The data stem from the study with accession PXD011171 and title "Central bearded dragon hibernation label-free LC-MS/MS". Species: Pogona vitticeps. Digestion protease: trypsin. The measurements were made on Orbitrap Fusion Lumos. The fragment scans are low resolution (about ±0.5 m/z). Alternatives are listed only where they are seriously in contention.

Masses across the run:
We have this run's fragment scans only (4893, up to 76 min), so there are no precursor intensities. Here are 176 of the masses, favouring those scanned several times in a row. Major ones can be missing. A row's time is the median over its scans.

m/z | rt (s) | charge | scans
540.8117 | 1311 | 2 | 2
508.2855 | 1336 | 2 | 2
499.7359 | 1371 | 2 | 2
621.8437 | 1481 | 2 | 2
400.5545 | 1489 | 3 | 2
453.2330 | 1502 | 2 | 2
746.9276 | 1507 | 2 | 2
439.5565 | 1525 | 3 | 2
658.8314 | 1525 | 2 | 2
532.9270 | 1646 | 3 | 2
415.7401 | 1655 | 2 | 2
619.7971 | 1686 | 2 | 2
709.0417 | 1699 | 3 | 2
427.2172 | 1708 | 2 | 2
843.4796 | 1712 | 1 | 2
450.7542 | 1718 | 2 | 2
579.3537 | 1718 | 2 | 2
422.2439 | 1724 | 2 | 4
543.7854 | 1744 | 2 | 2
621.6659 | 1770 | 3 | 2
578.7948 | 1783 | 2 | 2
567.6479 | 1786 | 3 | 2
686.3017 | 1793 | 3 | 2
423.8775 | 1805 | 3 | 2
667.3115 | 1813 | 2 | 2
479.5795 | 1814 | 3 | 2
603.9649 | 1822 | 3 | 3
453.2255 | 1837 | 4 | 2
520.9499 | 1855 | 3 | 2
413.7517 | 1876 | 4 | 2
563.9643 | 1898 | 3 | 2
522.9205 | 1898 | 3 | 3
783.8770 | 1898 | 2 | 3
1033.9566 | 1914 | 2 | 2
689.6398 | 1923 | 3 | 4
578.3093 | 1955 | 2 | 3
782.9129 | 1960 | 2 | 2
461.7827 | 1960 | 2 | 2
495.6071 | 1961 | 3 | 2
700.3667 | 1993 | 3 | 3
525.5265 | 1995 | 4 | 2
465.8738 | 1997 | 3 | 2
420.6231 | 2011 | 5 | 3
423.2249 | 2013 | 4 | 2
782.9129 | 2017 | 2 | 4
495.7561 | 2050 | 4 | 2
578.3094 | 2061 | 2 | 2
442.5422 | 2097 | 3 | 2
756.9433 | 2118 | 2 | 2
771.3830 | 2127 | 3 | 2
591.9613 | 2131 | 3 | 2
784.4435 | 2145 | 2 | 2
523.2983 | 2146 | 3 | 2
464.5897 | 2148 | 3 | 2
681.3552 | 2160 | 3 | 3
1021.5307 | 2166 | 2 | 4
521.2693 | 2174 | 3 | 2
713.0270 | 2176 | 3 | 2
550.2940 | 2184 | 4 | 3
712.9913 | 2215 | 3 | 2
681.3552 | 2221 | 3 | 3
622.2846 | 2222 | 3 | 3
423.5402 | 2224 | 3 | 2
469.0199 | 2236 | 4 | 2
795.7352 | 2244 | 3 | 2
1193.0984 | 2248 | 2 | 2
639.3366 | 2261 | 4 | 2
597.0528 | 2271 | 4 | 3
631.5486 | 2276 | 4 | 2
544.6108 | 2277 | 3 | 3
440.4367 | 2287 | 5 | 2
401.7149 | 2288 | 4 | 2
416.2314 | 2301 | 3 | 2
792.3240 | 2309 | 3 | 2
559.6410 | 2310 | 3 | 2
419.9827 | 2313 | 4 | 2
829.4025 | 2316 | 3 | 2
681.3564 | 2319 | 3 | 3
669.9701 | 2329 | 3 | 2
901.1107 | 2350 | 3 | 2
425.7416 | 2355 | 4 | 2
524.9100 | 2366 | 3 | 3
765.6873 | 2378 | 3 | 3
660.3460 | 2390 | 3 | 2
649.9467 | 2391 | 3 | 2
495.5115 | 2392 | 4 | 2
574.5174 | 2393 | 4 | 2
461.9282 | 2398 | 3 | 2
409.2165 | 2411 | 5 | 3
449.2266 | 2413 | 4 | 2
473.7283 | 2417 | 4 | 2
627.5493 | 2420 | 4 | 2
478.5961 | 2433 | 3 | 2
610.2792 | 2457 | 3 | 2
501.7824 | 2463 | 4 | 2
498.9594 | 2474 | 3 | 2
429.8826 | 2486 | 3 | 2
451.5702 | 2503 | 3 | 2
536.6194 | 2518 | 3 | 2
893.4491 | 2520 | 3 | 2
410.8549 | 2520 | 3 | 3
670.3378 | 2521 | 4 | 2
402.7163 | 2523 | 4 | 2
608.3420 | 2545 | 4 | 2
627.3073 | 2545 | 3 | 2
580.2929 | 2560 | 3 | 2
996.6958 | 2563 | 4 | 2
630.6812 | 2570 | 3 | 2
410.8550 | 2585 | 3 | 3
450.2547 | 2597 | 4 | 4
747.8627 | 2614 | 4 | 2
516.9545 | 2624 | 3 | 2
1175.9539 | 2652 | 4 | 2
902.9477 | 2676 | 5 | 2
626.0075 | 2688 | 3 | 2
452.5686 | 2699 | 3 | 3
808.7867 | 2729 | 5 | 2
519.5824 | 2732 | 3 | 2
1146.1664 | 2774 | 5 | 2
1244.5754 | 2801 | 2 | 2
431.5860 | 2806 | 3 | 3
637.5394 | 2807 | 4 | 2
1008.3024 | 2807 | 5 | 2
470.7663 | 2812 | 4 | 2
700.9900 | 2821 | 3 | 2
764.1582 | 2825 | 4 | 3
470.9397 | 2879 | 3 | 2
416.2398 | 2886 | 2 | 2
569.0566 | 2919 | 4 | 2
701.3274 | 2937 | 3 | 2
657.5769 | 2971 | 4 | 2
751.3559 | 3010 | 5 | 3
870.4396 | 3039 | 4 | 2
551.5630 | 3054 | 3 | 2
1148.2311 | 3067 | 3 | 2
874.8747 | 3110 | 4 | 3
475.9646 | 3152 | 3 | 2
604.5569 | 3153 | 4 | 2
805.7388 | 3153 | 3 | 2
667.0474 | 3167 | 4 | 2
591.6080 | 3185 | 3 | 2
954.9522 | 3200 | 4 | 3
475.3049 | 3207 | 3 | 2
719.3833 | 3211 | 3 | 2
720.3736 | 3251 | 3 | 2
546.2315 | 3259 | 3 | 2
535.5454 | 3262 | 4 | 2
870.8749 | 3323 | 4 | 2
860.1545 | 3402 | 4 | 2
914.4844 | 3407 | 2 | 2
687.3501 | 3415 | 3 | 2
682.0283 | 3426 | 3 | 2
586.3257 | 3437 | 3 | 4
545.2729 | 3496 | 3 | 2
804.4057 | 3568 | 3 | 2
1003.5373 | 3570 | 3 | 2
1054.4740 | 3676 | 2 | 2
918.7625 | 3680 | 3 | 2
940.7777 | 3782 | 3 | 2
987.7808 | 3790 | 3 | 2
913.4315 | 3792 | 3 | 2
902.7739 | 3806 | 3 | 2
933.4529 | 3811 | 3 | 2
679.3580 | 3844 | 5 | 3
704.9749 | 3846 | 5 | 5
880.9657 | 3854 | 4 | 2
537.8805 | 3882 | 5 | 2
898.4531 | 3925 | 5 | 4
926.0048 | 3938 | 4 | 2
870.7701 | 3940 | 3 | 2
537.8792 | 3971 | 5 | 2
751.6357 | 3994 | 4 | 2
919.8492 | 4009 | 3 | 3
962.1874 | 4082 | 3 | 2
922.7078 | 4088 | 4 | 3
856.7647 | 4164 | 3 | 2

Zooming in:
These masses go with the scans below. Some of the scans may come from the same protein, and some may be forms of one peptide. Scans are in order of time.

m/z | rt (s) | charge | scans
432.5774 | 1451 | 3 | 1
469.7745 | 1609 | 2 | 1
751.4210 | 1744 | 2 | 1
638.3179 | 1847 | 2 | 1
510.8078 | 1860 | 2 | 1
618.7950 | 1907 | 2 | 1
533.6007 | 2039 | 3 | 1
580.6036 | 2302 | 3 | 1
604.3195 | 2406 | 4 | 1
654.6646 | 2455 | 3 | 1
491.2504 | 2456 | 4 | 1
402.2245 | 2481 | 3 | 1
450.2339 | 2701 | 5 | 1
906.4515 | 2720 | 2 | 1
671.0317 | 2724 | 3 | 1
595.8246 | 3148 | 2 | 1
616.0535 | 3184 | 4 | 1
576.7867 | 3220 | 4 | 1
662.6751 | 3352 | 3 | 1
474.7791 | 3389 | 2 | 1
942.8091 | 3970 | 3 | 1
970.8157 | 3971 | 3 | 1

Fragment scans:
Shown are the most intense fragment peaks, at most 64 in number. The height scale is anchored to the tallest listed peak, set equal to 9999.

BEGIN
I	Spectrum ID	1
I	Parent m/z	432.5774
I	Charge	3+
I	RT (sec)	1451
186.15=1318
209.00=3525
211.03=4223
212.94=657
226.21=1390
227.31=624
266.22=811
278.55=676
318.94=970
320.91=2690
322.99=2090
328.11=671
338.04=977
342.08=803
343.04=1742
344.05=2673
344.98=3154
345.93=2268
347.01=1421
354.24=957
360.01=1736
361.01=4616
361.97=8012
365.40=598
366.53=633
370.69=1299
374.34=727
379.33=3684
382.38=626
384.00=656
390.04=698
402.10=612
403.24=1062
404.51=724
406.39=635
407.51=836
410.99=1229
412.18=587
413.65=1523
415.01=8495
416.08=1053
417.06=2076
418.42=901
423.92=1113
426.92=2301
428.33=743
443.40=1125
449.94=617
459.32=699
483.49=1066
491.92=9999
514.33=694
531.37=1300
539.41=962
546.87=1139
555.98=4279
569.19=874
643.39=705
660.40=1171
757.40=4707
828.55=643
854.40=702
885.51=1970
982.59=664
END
Best candidate: GKKPGAPENRNK 99%
From: Calcium-transporting ATPase (ATP2B4, A0ABM5G715)
Annotation: 186.15 -> b2; 266.22 -> y4^2; 318.94 -> b7^2; 374.34 -> b8-H2O^2; 379.33 -> y6^2; 413.65 -> y11^3; 415.01 -> y7^2; 426.92 -> p-H2O^3; 443.40 -> y8^2; 491.92 -> y9^2; 514.33 -> y4-NH3; 531.37 -> y4; 539.41 -> b6; 546.87 -> y10-H2O^2; 555.98 -> y10^2; 643.39 -> y5-NH3; 660.40 -> y5; 757.40 -> y6; 828.55 -> y7; 885.51 -> y8; 982.59 -> y9

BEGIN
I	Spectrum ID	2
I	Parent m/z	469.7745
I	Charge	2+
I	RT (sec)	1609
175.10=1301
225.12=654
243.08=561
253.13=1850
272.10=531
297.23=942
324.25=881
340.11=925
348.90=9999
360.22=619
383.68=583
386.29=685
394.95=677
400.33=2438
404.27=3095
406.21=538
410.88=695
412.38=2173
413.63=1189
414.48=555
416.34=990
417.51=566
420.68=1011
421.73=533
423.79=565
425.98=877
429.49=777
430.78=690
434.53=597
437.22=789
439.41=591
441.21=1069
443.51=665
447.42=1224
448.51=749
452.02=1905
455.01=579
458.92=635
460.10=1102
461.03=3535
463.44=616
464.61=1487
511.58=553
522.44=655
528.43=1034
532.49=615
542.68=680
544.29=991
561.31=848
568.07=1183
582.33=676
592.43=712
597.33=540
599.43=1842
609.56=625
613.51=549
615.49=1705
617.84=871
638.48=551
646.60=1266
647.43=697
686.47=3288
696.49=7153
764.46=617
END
Best candidate: (ac)-AEPAKPKR 99%
From: GDP-L-fucose synthase (GFUS, A0ABM5GD05)
Annotation: 175.10 -> y1; 225.12 -> b2-H2O; 243.08 -> b2; 340.11 -> b3; 348.90 -> y6^2; 400.33 -> y3; 404.27 -> y7-H2O^2; 461.03 -> p-H2O^2; 528.43 -> y4; 599.43 -> y5; 696.49 -> y6; 764.46 -> b7

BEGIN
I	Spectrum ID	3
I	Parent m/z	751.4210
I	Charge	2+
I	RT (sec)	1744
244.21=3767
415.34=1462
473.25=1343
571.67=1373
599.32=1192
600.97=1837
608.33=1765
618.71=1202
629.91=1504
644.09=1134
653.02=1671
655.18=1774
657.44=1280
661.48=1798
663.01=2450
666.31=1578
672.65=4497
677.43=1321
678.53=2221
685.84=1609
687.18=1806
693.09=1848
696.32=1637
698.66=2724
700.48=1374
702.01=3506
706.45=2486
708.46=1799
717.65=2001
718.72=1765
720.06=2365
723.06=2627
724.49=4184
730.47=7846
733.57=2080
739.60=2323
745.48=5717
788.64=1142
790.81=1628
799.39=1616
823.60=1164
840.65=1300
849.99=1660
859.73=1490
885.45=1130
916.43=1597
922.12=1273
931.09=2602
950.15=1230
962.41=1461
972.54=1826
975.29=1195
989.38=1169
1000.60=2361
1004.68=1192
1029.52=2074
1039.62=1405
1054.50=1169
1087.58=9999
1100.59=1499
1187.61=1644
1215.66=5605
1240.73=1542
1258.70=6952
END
Best candidate: SAKKSSQAQISAAPK 99%
From: Abscission/NoCut checkpoint regulator (ZFYVE19, A0A6J0TS45)
Annotation: 244.21 -> y2; 415.34 -> b4; 473.25 -> y5; 608.33 -> y12^2; 672.65 -> y13^2; 916.43 -> b9; 1000.60 -> y10; 1029.52 -> b10; 1087.58 -> y11; 1187.61 -> b12; 1215.66 -> y12; 1240.73 -> b13-H2O; 1258.70 -> b13

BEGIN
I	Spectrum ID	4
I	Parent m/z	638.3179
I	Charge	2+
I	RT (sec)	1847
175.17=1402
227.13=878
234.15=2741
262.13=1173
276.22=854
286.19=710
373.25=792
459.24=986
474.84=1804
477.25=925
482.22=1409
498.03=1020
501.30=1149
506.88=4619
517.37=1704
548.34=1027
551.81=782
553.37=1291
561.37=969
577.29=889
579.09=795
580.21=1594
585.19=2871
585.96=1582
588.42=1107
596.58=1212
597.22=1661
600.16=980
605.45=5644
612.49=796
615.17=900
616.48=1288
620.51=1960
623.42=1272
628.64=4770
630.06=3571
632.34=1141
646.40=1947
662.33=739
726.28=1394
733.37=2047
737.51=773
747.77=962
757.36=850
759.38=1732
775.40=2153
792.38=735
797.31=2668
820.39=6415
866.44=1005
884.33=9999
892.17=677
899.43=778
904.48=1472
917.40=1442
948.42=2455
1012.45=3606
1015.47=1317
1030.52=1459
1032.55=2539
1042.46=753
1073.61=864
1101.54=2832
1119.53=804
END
Best candidate: SRQEEEGTLAR 99%
From: Amyloid-beta A4 precursor protein-binding family A member 1 isoform X1 (APBA1, A0ABM5FSA5)
Annotation: 175.17 -> y1; 227.13 -> b2-NH3; 501.30 -> b4; 506.88 -> b9-H2O^2; 517.37 -> y5; 612.49 -> b5-H2O; 646.40 -> y6; 759.38 -> b6; 775.40 -> y7; 899.43 -> b8-H2O; 904.48 -> y8; 917.40 -> b8; 1012.45 -> b9-H2O; 1015.47 -> y9-NH3; 1030.52 -> b9; 1032.55 -> y9; 1073.61 -> a10; 1101.54 -> b10

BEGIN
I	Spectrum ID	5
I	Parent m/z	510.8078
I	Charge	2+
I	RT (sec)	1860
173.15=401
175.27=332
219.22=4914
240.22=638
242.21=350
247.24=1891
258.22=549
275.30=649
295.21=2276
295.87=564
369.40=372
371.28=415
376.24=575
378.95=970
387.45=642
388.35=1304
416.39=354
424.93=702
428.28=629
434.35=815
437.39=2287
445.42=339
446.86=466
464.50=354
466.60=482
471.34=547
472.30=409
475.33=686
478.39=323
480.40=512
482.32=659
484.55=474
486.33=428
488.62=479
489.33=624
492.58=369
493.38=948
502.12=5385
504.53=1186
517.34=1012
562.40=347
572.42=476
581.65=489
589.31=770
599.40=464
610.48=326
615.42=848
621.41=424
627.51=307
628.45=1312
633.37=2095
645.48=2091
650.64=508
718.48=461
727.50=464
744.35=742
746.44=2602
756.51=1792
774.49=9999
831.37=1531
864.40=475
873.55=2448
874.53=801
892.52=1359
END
Best candidate: FVEKEIKK 99%
From: V-type proton ATPase subunit a (ATP6V0A1, A0A6J0SXZ6)
Annotation: 219.22 -> a2; 247.24 -> b2; 258.22 -> y2-NH3; 275.30 -> y2; 371.28 -> y3-NH3; 376.24 -> b3; 378.95 -> y6-H2O^2; 388.35 -> y3; 437.39 -> y7^2; 486.33 -> b4-H2O; 502.12 -> p-H2O^2; 517.34 -> y4; 615.42 -> b5-H2O; 627.51 -> y5-H2O; 628.45 -> y5-NH3; 633.37 -> b5; 645.48 -> y5; 718.48 -> a6; 746.44 -> b6; 756.51 -> y6-H2O; 774.49 -> y6; 873.55 -> y7

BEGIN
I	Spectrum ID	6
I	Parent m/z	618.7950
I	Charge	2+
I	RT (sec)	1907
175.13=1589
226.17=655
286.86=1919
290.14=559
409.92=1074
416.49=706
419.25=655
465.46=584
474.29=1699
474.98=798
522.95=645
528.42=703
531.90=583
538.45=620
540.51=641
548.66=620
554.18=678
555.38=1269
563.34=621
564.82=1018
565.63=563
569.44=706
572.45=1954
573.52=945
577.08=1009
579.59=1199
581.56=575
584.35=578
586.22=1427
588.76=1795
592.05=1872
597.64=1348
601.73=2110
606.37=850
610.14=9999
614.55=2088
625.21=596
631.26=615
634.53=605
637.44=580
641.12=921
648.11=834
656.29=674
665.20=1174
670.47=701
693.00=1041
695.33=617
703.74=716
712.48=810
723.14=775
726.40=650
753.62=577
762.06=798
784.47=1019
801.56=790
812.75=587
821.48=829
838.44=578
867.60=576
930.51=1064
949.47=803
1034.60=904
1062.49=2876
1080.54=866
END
Best candidate: C(cam)EEMDRKLR 90%
From: V-type proton ATPase subunit a (ATP6V0A1, A0A6J0SXZ6)
Annotation: 175.13 -> y1; 286.86 -> y4^2; 290.14 -> b2; 409.92 -> y6^2; 416.49 -> y3; 419.25 -> b3; 474.29 -> y7^2; 555.38 -> y4-NH3; 572.45 -> y4; 573.52 -> y4 M+1; 610.14 -> p-H2O^2; 665.20 -> b5; 670.47 -> y5-NH3; 801.56 -> y6-NH3; 821.48 -> b6; 930.51 -> y7-NH3; 949.47 -> b7; 1062.49 -> b8

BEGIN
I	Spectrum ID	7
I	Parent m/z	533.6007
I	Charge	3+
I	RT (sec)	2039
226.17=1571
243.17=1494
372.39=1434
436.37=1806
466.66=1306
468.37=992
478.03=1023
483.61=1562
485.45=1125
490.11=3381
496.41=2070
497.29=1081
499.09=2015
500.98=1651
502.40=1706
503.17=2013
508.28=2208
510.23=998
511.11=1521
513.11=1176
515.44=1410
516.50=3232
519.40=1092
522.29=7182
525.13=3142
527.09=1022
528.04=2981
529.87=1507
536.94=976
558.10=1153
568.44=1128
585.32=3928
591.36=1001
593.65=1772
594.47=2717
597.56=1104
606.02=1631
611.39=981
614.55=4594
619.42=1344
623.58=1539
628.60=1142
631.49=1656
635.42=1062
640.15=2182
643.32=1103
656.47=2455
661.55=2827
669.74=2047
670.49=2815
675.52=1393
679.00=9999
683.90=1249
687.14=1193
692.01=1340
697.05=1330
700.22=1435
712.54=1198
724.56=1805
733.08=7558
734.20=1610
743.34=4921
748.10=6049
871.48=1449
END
Best candidate: NQENLEKSASSHVR 98%
From: Uncharacterized protein C1orf21 homolog (C4H1orf21, A0A6J0TXJ7)
Annotation: 243.17 -> b2; 436.37 -> y8^2; 500.98 -> y9^2; 585.32 -> y5; 614.55 -> y11^2; 656.47 -> y6; 679.00 -> y12^2; 743.34 -> y7; 871.48 -> y8

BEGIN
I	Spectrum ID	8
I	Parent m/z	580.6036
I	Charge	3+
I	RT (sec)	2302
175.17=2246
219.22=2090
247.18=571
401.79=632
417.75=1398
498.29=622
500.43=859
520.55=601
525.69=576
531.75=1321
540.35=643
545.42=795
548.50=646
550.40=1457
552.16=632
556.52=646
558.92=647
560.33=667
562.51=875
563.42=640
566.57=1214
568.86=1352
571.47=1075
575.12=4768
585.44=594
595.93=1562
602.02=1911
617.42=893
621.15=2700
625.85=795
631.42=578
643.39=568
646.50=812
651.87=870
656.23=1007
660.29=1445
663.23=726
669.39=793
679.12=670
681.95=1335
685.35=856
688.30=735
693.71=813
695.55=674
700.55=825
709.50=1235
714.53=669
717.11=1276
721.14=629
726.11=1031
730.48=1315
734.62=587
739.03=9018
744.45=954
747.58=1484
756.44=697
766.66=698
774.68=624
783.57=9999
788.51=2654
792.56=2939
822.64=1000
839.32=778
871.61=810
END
Best candidate: FVNEVRRC(cam)EEMDR 99%
From: V-type proton ATPase subunit a (ATP6V0A1, A0A6J0SXZ6)
Annotation: 175.17 -> y1; 219.22 -> a2; 247.18 -> b2; 417.75 -> y9^3; 498.29 -> y7^2; 531.75 -> b8^2 or y12^3; 550.40 -> y4; 595.93 -> b9^2; 625.85 -> y9^2; 660.29 -> b10^2; 726.11 -> b11^2; 747.58 -> y11^2; 783.57 -> b12^2; 839.32 -> y6

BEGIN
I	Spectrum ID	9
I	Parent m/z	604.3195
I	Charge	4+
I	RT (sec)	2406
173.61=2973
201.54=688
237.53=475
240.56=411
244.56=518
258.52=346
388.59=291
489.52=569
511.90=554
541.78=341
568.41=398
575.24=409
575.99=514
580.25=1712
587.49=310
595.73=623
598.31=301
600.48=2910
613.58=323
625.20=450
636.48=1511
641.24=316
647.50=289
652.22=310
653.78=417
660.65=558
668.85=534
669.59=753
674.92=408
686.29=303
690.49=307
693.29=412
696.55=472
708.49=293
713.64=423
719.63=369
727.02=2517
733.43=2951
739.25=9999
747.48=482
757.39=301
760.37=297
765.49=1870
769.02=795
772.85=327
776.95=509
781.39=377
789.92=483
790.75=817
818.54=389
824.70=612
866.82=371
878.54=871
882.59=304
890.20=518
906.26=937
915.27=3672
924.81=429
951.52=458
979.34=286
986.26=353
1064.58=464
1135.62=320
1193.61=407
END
Best candidate: SLGAEKPPKKEDQQLEFTGSPK 99%
From: Stromal membrane-associated protein 1 isoform X1 (SMAP1, A0ABM5GEU1)
Annotation: 388.59 -> y4; 489.52 -> y5; 636.48 -> y6; 641.24 -> b12^2; 765.49 -> y7; 866.82 -> y15^2; 878.54 -> y8; 890.20 -> b16^2; 906.26 -> y16-H2O^2; 915.27 -> y16^2; 979.34 -> y17^2

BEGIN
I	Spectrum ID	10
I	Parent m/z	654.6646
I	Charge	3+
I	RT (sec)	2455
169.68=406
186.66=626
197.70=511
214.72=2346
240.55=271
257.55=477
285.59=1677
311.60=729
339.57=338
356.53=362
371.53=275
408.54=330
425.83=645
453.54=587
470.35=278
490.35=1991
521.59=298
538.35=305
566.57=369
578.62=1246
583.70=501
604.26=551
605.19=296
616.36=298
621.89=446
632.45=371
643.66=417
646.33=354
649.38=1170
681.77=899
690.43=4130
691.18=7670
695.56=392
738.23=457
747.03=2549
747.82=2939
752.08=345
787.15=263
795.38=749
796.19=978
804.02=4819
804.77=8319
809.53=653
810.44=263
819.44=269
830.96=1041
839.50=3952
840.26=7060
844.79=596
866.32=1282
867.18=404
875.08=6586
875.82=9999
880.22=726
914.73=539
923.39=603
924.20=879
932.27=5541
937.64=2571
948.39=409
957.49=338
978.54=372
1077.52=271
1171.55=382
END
Best candidate: VNAANIATNDERDKFAGR 99%
From: Sodium/potassium-transporting ATPase subunit beta (ATP1B2, A0ABM5EJF7)
Annotation: 470.35 -> b5; 578.62 -> y5; 604.26 -> y10^2; 681.77 -> y12-H2O^2 or y12-NH3^2; 690.43 -> y12^2; 747.03 -> y13^2; 747.82 -> b14-H2O^2; 804.02 -> y14^2; 839.50 -> y15^2; 866.32 -> b16^2 or y16-H2O^2; 875.08 -> y16^2; 932.27 -> y17^2; 978.54 -> y8

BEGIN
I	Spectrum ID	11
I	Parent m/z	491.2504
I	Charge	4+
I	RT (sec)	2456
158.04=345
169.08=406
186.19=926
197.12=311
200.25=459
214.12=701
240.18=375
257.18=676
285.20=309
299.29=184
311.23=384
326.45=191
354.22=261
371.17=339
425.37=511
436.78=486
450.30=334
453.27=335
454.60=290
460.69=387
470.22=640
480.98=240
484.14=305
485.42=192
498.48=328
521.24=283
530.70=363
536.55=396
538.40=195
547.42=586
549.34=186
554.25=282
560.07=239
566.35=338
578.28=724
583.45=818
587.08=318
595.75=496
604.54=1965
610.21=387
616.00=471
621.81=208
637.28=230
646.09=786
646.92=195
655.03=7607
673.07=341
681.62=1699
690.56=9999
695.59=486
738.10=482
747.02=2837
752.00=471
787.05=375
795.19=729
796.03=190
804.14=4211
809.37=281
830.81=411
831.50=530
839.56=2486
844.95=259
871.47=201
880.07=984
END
The same neutral mass as scan 10, at another charge and at about the same time. Recurring here: that scan's b5, y5, y10^2, y12^2, y13^2, y14^2 and y15^2.
Best candidate: VNAANIATNDERDKFAGR 99%
From: Sodium/potassium-transporting ATPase subunit beta (ATP1B2, A0ABM5EJF7)
Annotation: 186.19 -> a2; 197.12 -> b2-NH3; 257.18 -> a3; 450.30 -> y4; 470.22 -> b5; 547.42 -> y9^2; 578.28 -> y5; 583.45 -> b6; 604.54 -> y10^2; 655.03 -> y11^2; 681.62 -> y12-H2O^2; 690.56 -> y12^2; 747.02 -> y13^2; 804.14 -> y14^2; 839.56 -> y15^2

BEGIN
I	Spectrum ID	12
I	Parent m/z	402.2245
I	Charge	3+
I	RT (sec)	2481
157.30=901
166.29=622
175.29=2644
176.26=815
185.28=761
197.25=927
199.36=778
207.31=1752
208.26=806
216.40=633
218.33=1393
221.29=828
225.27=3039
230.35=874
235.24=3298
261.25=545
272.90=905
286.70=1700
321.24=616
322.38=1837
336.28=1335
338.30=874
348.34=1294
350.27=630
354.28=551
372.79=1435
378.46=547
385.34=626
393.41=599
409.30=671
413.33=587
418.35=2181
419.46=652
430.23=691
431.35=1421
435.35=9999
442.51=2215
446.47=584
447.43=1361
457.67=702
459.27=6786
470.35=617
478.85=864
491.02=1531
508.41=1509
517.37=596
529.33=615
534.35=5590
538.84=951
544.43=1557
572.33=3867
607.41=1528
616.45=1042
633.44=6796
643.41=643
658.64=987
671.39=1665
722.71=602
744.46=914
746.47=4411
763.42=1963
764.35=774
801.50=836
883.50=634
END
Best candidate: SHPHIVVPYR 99%
From: Amyloid-beta A4 protein (APP, A0ABM5FXM4)
Annotation: 175.29 -> y1; 197.25 -> a2; 218.33 -> y3^2; 225.27 -> b2; 230.35 -> b4^2; 286.70 -> b5^2; 321.24 -> y2-NH3; 336.28 -> b6^2; 338.30 -> y2; 435.35 -> y3; 442.51 -> y7^2; 459.27 -> b4; 491.02 -> y8^2; 517.37 -> y4-NH3; 534.35 -> y4; 572.33 -> b5; 616.45 -> y5-NH3; 633.44 -> y5; 671.39 -> b6; 746.47 -> y6; 883.50 -> y7

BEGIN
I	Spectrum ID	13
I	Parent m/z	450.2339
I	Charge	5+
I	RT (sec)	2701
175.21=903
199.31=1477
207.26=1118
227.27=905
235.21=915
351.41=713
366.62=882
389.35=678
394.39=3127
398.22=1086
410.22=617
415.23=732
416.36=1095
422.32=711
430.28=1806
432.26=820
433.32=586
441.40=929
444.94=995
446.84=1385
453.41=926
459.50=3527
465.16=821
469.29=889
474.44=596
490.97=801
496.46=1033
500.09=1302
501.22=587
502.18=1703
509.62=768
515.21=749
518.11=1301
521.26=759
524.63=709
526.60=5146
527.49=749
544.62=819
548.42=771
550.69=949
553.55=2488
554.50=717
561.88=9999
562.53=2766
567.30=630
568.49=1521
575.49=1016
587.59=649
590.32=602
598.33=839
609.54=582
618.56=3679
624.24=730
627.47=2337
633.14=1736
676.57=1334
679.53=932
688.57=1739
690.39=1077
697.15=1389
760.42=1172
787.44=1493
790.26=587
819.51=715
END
Best candidate: unassigned

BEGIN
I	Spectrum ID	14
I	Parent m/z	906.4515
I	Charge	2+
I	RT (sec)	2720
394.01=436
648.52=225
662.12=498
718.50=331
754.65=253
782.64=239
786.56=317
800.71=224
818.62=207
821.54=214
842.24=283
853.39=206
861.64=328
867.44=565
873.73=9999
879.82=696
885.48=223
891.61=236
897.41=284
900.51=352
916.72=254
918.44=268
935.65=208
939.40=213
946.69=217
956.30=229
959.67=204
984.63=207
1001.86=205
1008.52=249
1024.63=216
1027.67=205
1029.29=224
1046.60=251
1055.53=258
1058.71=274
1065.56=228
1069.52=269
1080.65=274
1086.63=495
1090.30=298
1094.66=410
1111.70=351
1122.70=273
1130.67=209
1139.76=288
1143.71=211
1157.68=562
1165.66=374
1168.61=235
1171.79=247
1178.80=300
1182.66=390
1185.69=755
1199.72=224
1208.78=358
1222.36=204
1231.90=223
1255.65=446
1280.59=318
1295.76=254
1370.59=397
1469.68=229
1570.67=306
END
Best candidate: LKTVDSC(cam)FQDLKDSR 90%
From: Leucine zipper transcription factor-like protein 1 (LZTFL1, A0A6J0UHM9)
Annotation: 1008.52 -> y8; 1168.61 -> y9; 1255.65 -> y10; 1370.59 -> y11; 1469.68 -> y12; 1570.67 -> y13

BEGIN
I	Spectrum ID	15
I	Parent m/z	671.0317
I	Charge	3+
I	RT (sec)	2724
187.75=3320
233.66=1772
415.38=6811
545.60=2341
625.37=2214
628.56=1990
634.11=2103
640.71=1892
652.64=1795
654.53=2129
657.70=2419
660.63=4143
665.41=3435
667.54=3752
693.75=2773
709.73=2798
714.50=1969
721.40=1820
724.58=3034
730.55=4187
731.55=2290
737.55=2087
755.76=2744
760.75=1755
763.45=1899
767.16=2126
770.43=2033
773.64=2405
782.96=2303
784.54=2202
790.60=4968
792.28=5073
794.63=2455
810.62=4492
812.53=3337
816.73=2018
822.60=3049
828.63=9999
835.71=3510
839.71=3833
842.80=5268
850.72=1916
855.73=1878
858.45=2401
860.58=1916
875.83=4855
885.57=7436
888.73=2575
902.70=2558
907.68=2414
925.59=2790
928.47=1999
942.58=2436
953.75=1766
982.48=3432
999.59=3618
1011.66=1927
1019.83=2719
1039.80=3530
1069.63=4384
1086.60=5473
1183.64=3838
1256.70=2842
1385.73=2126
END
Best candidate: LKTSPVEGLSGNPADLEKR 99%
From: Calcium-transporting ATPase (ATP2B4, A0ABM5G715)
Annotation: 640.71 -> b13^2; 665.41 -> p-H2O^3; 667.54 -> b14-H2O^2; 693.75 -> y13^2; 714.50 -> y6-NH3; 737.55 -> b7-H2O; 784.54 -> a8; 790.60 -> b16^2; 812.53 -> b8; 828.63 -> y7; 885.57 -> y17^2; 925.59 -> b9; 942.58 -> y8; 999.59 -> y9; 1069.63 -> b11; 1086.60 -> y10; 1183.64 -> b12; 1256.70 -> y12; 1385.73 -> y13

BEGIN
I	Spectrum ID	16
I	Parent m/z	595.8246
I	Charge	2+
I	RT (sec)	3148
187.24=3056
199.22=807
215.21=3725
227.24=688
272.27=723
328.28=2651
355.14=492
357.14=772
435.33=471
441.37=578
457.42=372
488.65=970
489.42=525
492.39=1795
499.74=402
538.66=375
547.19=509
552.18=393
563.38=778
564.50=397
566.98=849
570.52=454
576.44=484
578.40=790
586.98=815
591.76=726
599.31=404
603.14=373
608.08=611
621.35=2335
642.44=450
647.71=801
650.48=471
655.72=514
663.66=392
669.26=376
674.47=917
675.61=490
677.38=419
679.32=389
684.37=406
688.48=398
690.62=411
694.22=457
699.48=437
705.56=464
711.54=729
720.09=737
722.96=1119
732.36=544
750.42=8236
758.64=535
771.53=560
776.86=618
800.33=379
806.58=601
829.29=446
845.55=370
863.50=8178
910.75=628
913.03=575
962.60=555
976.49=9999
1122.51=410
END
Best candidate: TLLIEEGYPR 99%
From: Secretogranin-1 (CHGB, A0ABM5GN56)
Annotation: 187.24 -> a2; 215.21 -> b2; 272.27 -> y2; 328.28 -> b3; 435.33 -> y3; 441.37 -> b4; 488.65 -> y8^2; 492.39 -> y4; 570.52 -> b5; 586.98 -> p-H2O^2; 621.35 -> y5; 699.48 -> b6; 732.36 -> y6-H2O; 750.42 -> y6; 845.55 -> y7-H2O; 863.50 -> y7; 976.49 -> y8

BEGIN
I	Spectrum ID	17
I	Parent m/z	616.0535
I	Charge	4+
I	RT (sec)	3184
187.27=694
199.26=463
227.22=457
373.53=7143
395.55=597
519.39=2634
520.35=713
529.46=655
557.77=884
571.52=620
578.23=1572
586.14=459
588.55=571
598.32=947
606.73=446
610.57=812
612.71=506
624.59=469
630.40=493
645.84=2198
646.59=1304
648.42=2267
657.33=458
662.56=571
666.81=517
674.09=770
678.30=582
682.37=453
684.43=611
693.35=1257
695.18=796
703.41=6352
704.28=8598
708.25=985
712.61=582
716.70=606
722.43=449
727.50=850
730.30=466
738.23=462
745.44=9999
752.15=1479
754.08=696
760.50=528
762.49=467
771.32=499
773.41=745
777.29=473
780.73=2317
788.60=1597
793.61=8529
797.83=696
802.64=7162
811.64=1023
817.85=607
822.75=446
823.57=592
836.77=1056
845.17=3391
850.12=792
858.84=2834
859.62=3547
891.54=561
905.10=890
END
Best candidate: SVIRDRGPMYDDPTLPEGWTR 99%
From: Methyl-CpG-binding protein 2 (MECP2, A0A6J0TKF3)
Annotation: 187.27 -> b2; 373.53 -> y6^2; 519.39 -> y4; 520.35 -> y4 M+1; 571.52 -> b5; 588.55 -> b10^2; 630.40 -> y5-H2O; 645.84 -> b11^2; 648.42 -> y5; 703.41 -> b12^2; 727.50 -> b6; 745.44 -> y6; 752.15 -> b13^2; 793.61 -> b14-H2O^2; 802.64 -> b14^2; 858.84 -> b15^2 or y15-H2O^2

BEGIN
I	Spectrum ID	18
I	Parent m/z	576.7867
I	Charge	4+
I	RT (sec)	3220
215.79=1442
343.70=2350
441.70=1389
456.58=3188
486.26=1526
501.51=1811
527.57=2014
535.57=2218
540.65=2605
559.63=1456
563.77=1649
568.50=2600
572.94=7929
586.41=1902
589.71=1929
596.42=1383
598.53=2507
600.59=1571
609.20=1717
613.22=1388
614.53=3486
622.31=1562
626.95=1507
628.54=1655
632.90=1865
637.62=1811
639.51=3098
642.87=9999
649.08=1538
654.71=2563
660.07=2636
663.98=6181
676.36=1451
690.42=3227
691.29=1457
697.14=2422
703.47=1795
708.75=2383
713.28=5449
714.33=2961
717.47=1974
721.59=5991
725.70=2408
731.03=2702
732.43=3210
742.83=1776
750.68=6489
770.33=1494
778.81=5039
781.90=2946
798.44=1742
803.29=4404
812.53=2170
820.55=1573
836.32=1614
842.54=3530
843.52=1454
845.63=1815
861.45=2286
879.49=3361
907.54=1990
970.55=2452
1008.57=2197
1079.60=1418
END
Best candidate: QHSYDTFVDLQKEDAALAPR 99%
From: Glutamate receptor (GRIN2B, A0ABM5GF56)
Annotation: 456.58 -> y4; 527.57 -> y5; 598.53 -> y6; 663.98 -> y12^2; 713.28 -> y7 or y13^2; 732.43 -> b6; 842.54 -> y8; 843.52 -> y8 M+1; 861.45 -> b7-H2O; 879.49 -> b7; 970.55 -> y9

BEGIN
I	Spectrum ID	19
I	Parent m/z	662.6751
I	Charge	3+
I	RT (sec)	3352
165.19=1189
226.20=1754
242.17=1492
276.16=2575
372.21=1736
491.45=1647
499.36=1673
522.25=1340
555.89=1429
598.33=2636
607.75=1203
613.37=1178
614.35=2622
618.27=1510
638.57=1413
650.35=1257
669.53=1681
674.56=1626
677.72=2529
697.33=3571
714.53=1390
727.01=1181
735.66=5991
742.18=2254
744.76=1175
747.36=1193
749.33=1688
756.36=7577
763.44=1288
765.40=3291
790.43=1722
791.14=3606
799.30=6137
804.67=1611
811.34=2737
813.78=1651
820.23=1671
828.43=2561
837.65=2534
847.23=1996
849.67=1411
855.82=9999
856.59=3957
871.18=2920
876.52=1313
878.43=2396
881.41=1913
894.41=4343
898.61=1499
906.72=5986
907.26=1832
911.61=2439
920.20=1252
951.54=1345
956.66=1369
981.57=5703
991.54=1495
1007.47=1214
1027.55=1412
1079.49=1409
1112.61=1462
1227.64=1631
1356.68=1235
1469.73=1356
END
Best candidate: FQLQLEDMPKPQNIER 99%
From: Secretogranin-1 (CHGB, A0ABM5GN56)
Annotation: 276.16 -> b2; 372.21 -> b3-NH3; 491.45 -> y8^2; 499.36 -> b4-H2O; 613.37 -> b5-NH3; 614.35 -> y10^2; 735.66 -> y12^2; 756.36 -> y6; 799.30 -> y13^2; 855.82 -> y14^2; 906.72 -> b15^2; 920.20 -> y15^2; 981.57 -> y8; 1112.61 -> y9; 1227.64 -> y10; 1356.68 -> y11; 1469.73 -> y12

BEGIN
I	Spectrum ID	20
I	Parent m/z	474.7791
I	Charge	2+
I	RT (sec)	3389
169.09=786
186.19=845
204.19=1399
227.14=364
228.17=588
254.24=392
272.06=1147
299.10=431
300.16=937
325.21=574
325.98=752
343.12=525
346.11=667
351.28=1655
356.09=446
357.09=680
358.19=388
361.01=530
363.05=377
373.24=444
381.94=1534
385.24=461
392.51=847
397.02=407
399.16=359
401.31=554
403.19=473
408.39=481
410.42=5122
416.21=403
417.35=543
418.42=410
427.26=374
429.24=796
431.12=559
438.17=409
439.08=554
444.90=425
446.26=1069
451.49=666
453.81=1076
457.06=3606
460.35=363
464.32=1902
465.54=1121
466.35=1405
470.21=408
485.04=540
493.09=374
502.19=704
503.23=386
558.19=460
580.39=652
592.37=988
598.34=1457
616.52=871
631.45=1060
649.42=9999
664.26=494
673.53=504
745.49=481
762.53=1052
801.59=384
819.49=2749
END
Best candidate: (ac)-SGLGKLFGK 99%
From: Charged multivesicular body protein 4a (CHMP4A, A0A6J0V3R0)
Annotation: 169.09 -> b2-H2O; 186.19 -> y2-H2O; 204.19 -> y2; 272.06 -> a3; 300.16 -> b3; 351.28 -> y3; 381.94 -> y7^2; 410.42 -> y8^2; 446.26 -> y4-H2O; 464.32 -> y4; 580.39 -> b6-H2O; 592.37 -> y5; 598.34 -> b6; 631.45 -> y6-H2O; 649.42 -> y6; 762.53 -> y7; 819.49 -> y8

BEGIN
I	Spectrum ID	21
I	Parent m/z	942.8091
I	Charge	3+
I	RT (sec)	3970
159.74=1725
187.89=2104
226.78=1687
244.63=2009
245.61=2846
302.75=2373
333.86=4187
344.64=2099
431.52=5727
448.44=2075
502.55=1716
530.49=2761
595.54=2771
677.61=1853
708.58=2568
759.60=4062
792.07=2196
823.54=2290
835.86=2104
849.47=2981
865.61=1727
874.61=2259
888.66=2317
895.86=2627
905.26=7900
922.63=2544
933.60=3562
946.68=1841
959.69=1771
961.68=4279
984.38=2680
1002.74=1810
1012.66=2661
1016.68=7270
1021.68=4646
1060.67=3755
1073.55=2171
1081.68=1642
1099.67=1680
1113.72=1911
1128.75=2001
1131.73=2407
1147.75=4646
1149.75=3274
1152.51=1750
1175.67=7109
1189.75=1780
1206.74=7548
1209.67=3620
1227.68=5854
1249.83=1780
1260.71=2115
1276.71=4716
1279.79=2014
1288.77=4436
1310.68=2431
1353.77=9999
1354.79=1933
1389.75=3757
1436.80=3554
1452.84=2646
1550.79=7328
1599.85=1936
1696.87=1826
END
Best candidate: NLVAHSQDFSQPILEMGAESLIAEAR 90%
From: Armadillo repeat-containing protein 6 (ARMC6, A0A6J0SP81)
Annotation: 759.60 -> y7; 865.61 -> b8; 888.66 -> y8; 905.26 -> y25^3; 959.69 -> y9; 1012.66 -> b9; 1016.68 -> y10; 1081.68 -> b10-H2O; 1099.67 -> b10; 1147.75 -> y11; 1209.67 -> b11-H2O; 1227.68 -> b11; 1276.71 -> y12; 1389.75 -> y13; 1550.79 -> b14; 1599.85 -> y15

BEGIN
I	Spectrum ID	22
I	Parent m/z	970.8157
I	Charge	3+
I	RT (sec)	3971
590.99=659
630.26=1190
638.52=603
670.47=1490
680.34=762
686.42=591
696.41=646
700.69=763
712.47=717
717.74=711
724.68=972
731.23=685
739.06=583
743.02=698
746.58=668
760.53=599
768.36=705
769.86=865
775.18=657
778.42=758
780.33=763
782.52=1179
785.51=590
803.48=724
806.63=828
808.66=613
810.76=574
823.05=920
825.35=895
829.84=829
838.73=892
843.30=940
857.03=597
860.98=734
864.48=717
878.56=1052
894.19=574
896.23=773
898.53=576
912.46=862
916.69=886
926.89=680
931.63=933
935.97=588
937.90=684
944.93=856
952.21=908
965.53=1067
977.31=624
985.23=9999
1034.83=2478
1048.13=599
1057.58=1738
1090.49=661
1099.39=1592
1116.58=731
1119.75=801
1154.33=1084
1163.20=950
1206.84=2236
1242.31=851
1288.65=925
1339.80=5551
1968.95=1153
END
Best candidate: TSFYSQEVPQMC(cam)IPGKIEEVVLEAR 99%
From: Glycogen debranching enzyme (AGL, A0A6J0UQ06)
Annotation: 670.47 -> y12^2; 686.42 -> y6; 696.41 -> b6-H2O; 825.35 -> b7-H2O; 843.30 -> b7; 985.23 -> y17^2; 1034.83 -> y18^2; 1057.58 -> y9; 1099.39 -> y19^2; 1154.33 -> y20-H2O^2 or b20-NH3^2; 1163.20 -> y20^2; 1206.84 -> y21^2; 1339.80 -> y12; 1968.95 -> y17

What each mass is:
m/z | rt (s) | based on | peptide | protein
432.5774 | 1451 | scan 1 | GKKPGAPENRNK | ATP2B4
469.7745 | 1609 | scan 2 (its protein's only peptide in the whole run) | (ac)-AEPAKPKR | GFUS (rests on one peptide)
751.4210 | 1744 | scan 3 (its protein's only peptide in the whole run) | SAKKSSQAQISAAPK | ZFYVE19 (rests on one peptide)
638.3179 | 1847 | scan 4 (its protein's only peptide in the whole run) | SRQEEEGTLAR | APBA1 (rests on one peptide)
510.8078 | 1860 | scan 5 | FVEKEIKK | ATP6V0A1
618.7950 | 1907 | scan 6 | C(cam)EEMDRKLR | ATP6V0A1
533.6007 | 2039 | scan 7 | NQENLEKSASSHVR | C4H1orf21
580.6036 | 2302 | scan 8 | FVNEVRRC(cam)EEMDR | ATP6V0A1
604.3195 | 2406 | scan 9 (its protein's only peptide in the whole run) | SLGAEKPPKKEDQQLEFTGSPK | SMAP1 (rests on one peptide)
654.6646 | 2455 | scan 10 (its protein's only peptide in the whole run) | VNAANIATNDERDKFAGR | ATP1B2 (rests on one peptide)
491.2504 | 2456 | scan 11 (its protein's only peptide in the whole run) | VNAANIATNDERDKFAGR | ATP1B2 (rests on one peptide)
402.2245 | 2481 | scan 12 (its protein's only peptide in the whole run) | SHPHIVVPYR | APP (rests on one peptide)
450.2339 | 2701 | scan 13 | unknown | -
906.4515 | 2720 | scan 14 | LKTVDSC(cam)FQDLKDSR | LZTFL1
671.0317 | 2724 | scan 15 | LKTSPVEGLSGNPADLEKR | ATP2B4
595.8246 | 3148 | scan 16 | TLLIEEGYPR | CHGB
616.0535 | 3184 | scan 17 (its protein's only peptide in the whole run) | SVIRDRGPMYDDPTLPEGWTR | MECP2 (rests on one peptide)
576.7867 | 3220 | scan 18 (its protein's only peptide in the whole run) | QHSYDTFVDLQKEDAALAPR | GRIN2B (rests on one peptide)
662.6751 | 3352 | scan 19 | FQLQLEDMPKPQNIER | CHGB
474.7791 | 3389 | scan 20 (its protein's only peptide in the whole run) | (ac)-SGLGKLFGK | CHMP4A (rests on one peptide)
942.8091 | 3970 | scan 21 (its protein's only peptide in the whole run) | NLVAHSQDFSQPILEMGAESLIAEAR | ARMC6 (rests on one peptide)
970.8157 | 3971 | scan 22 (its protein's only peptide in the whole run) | TSFYSQEVPQMC(cam)IPGKIEEVVLEAR | AGL (rests on one peptide)

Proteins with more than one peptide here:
- Scans 1 and 15: 2 peptides of Calcium-transporting ATPase (ATP2B4, A0ABM5G715). These scans cover residues 59-77 and 302-313 of its 1247 residues.
- Scans 5, 6 and 8: 3 peptides of V-type proton ATPase subunit a (ATP6V0A1, A0A6J0SXZ6). These scans cover residues 51-74 of its 869 residues.
- Scans 16 and 19: 2 peptides of Secretogranin-1 (CHGB, A0ABM5GN56). These scans cover residues 420-435 and 478-487 of its 661 residues.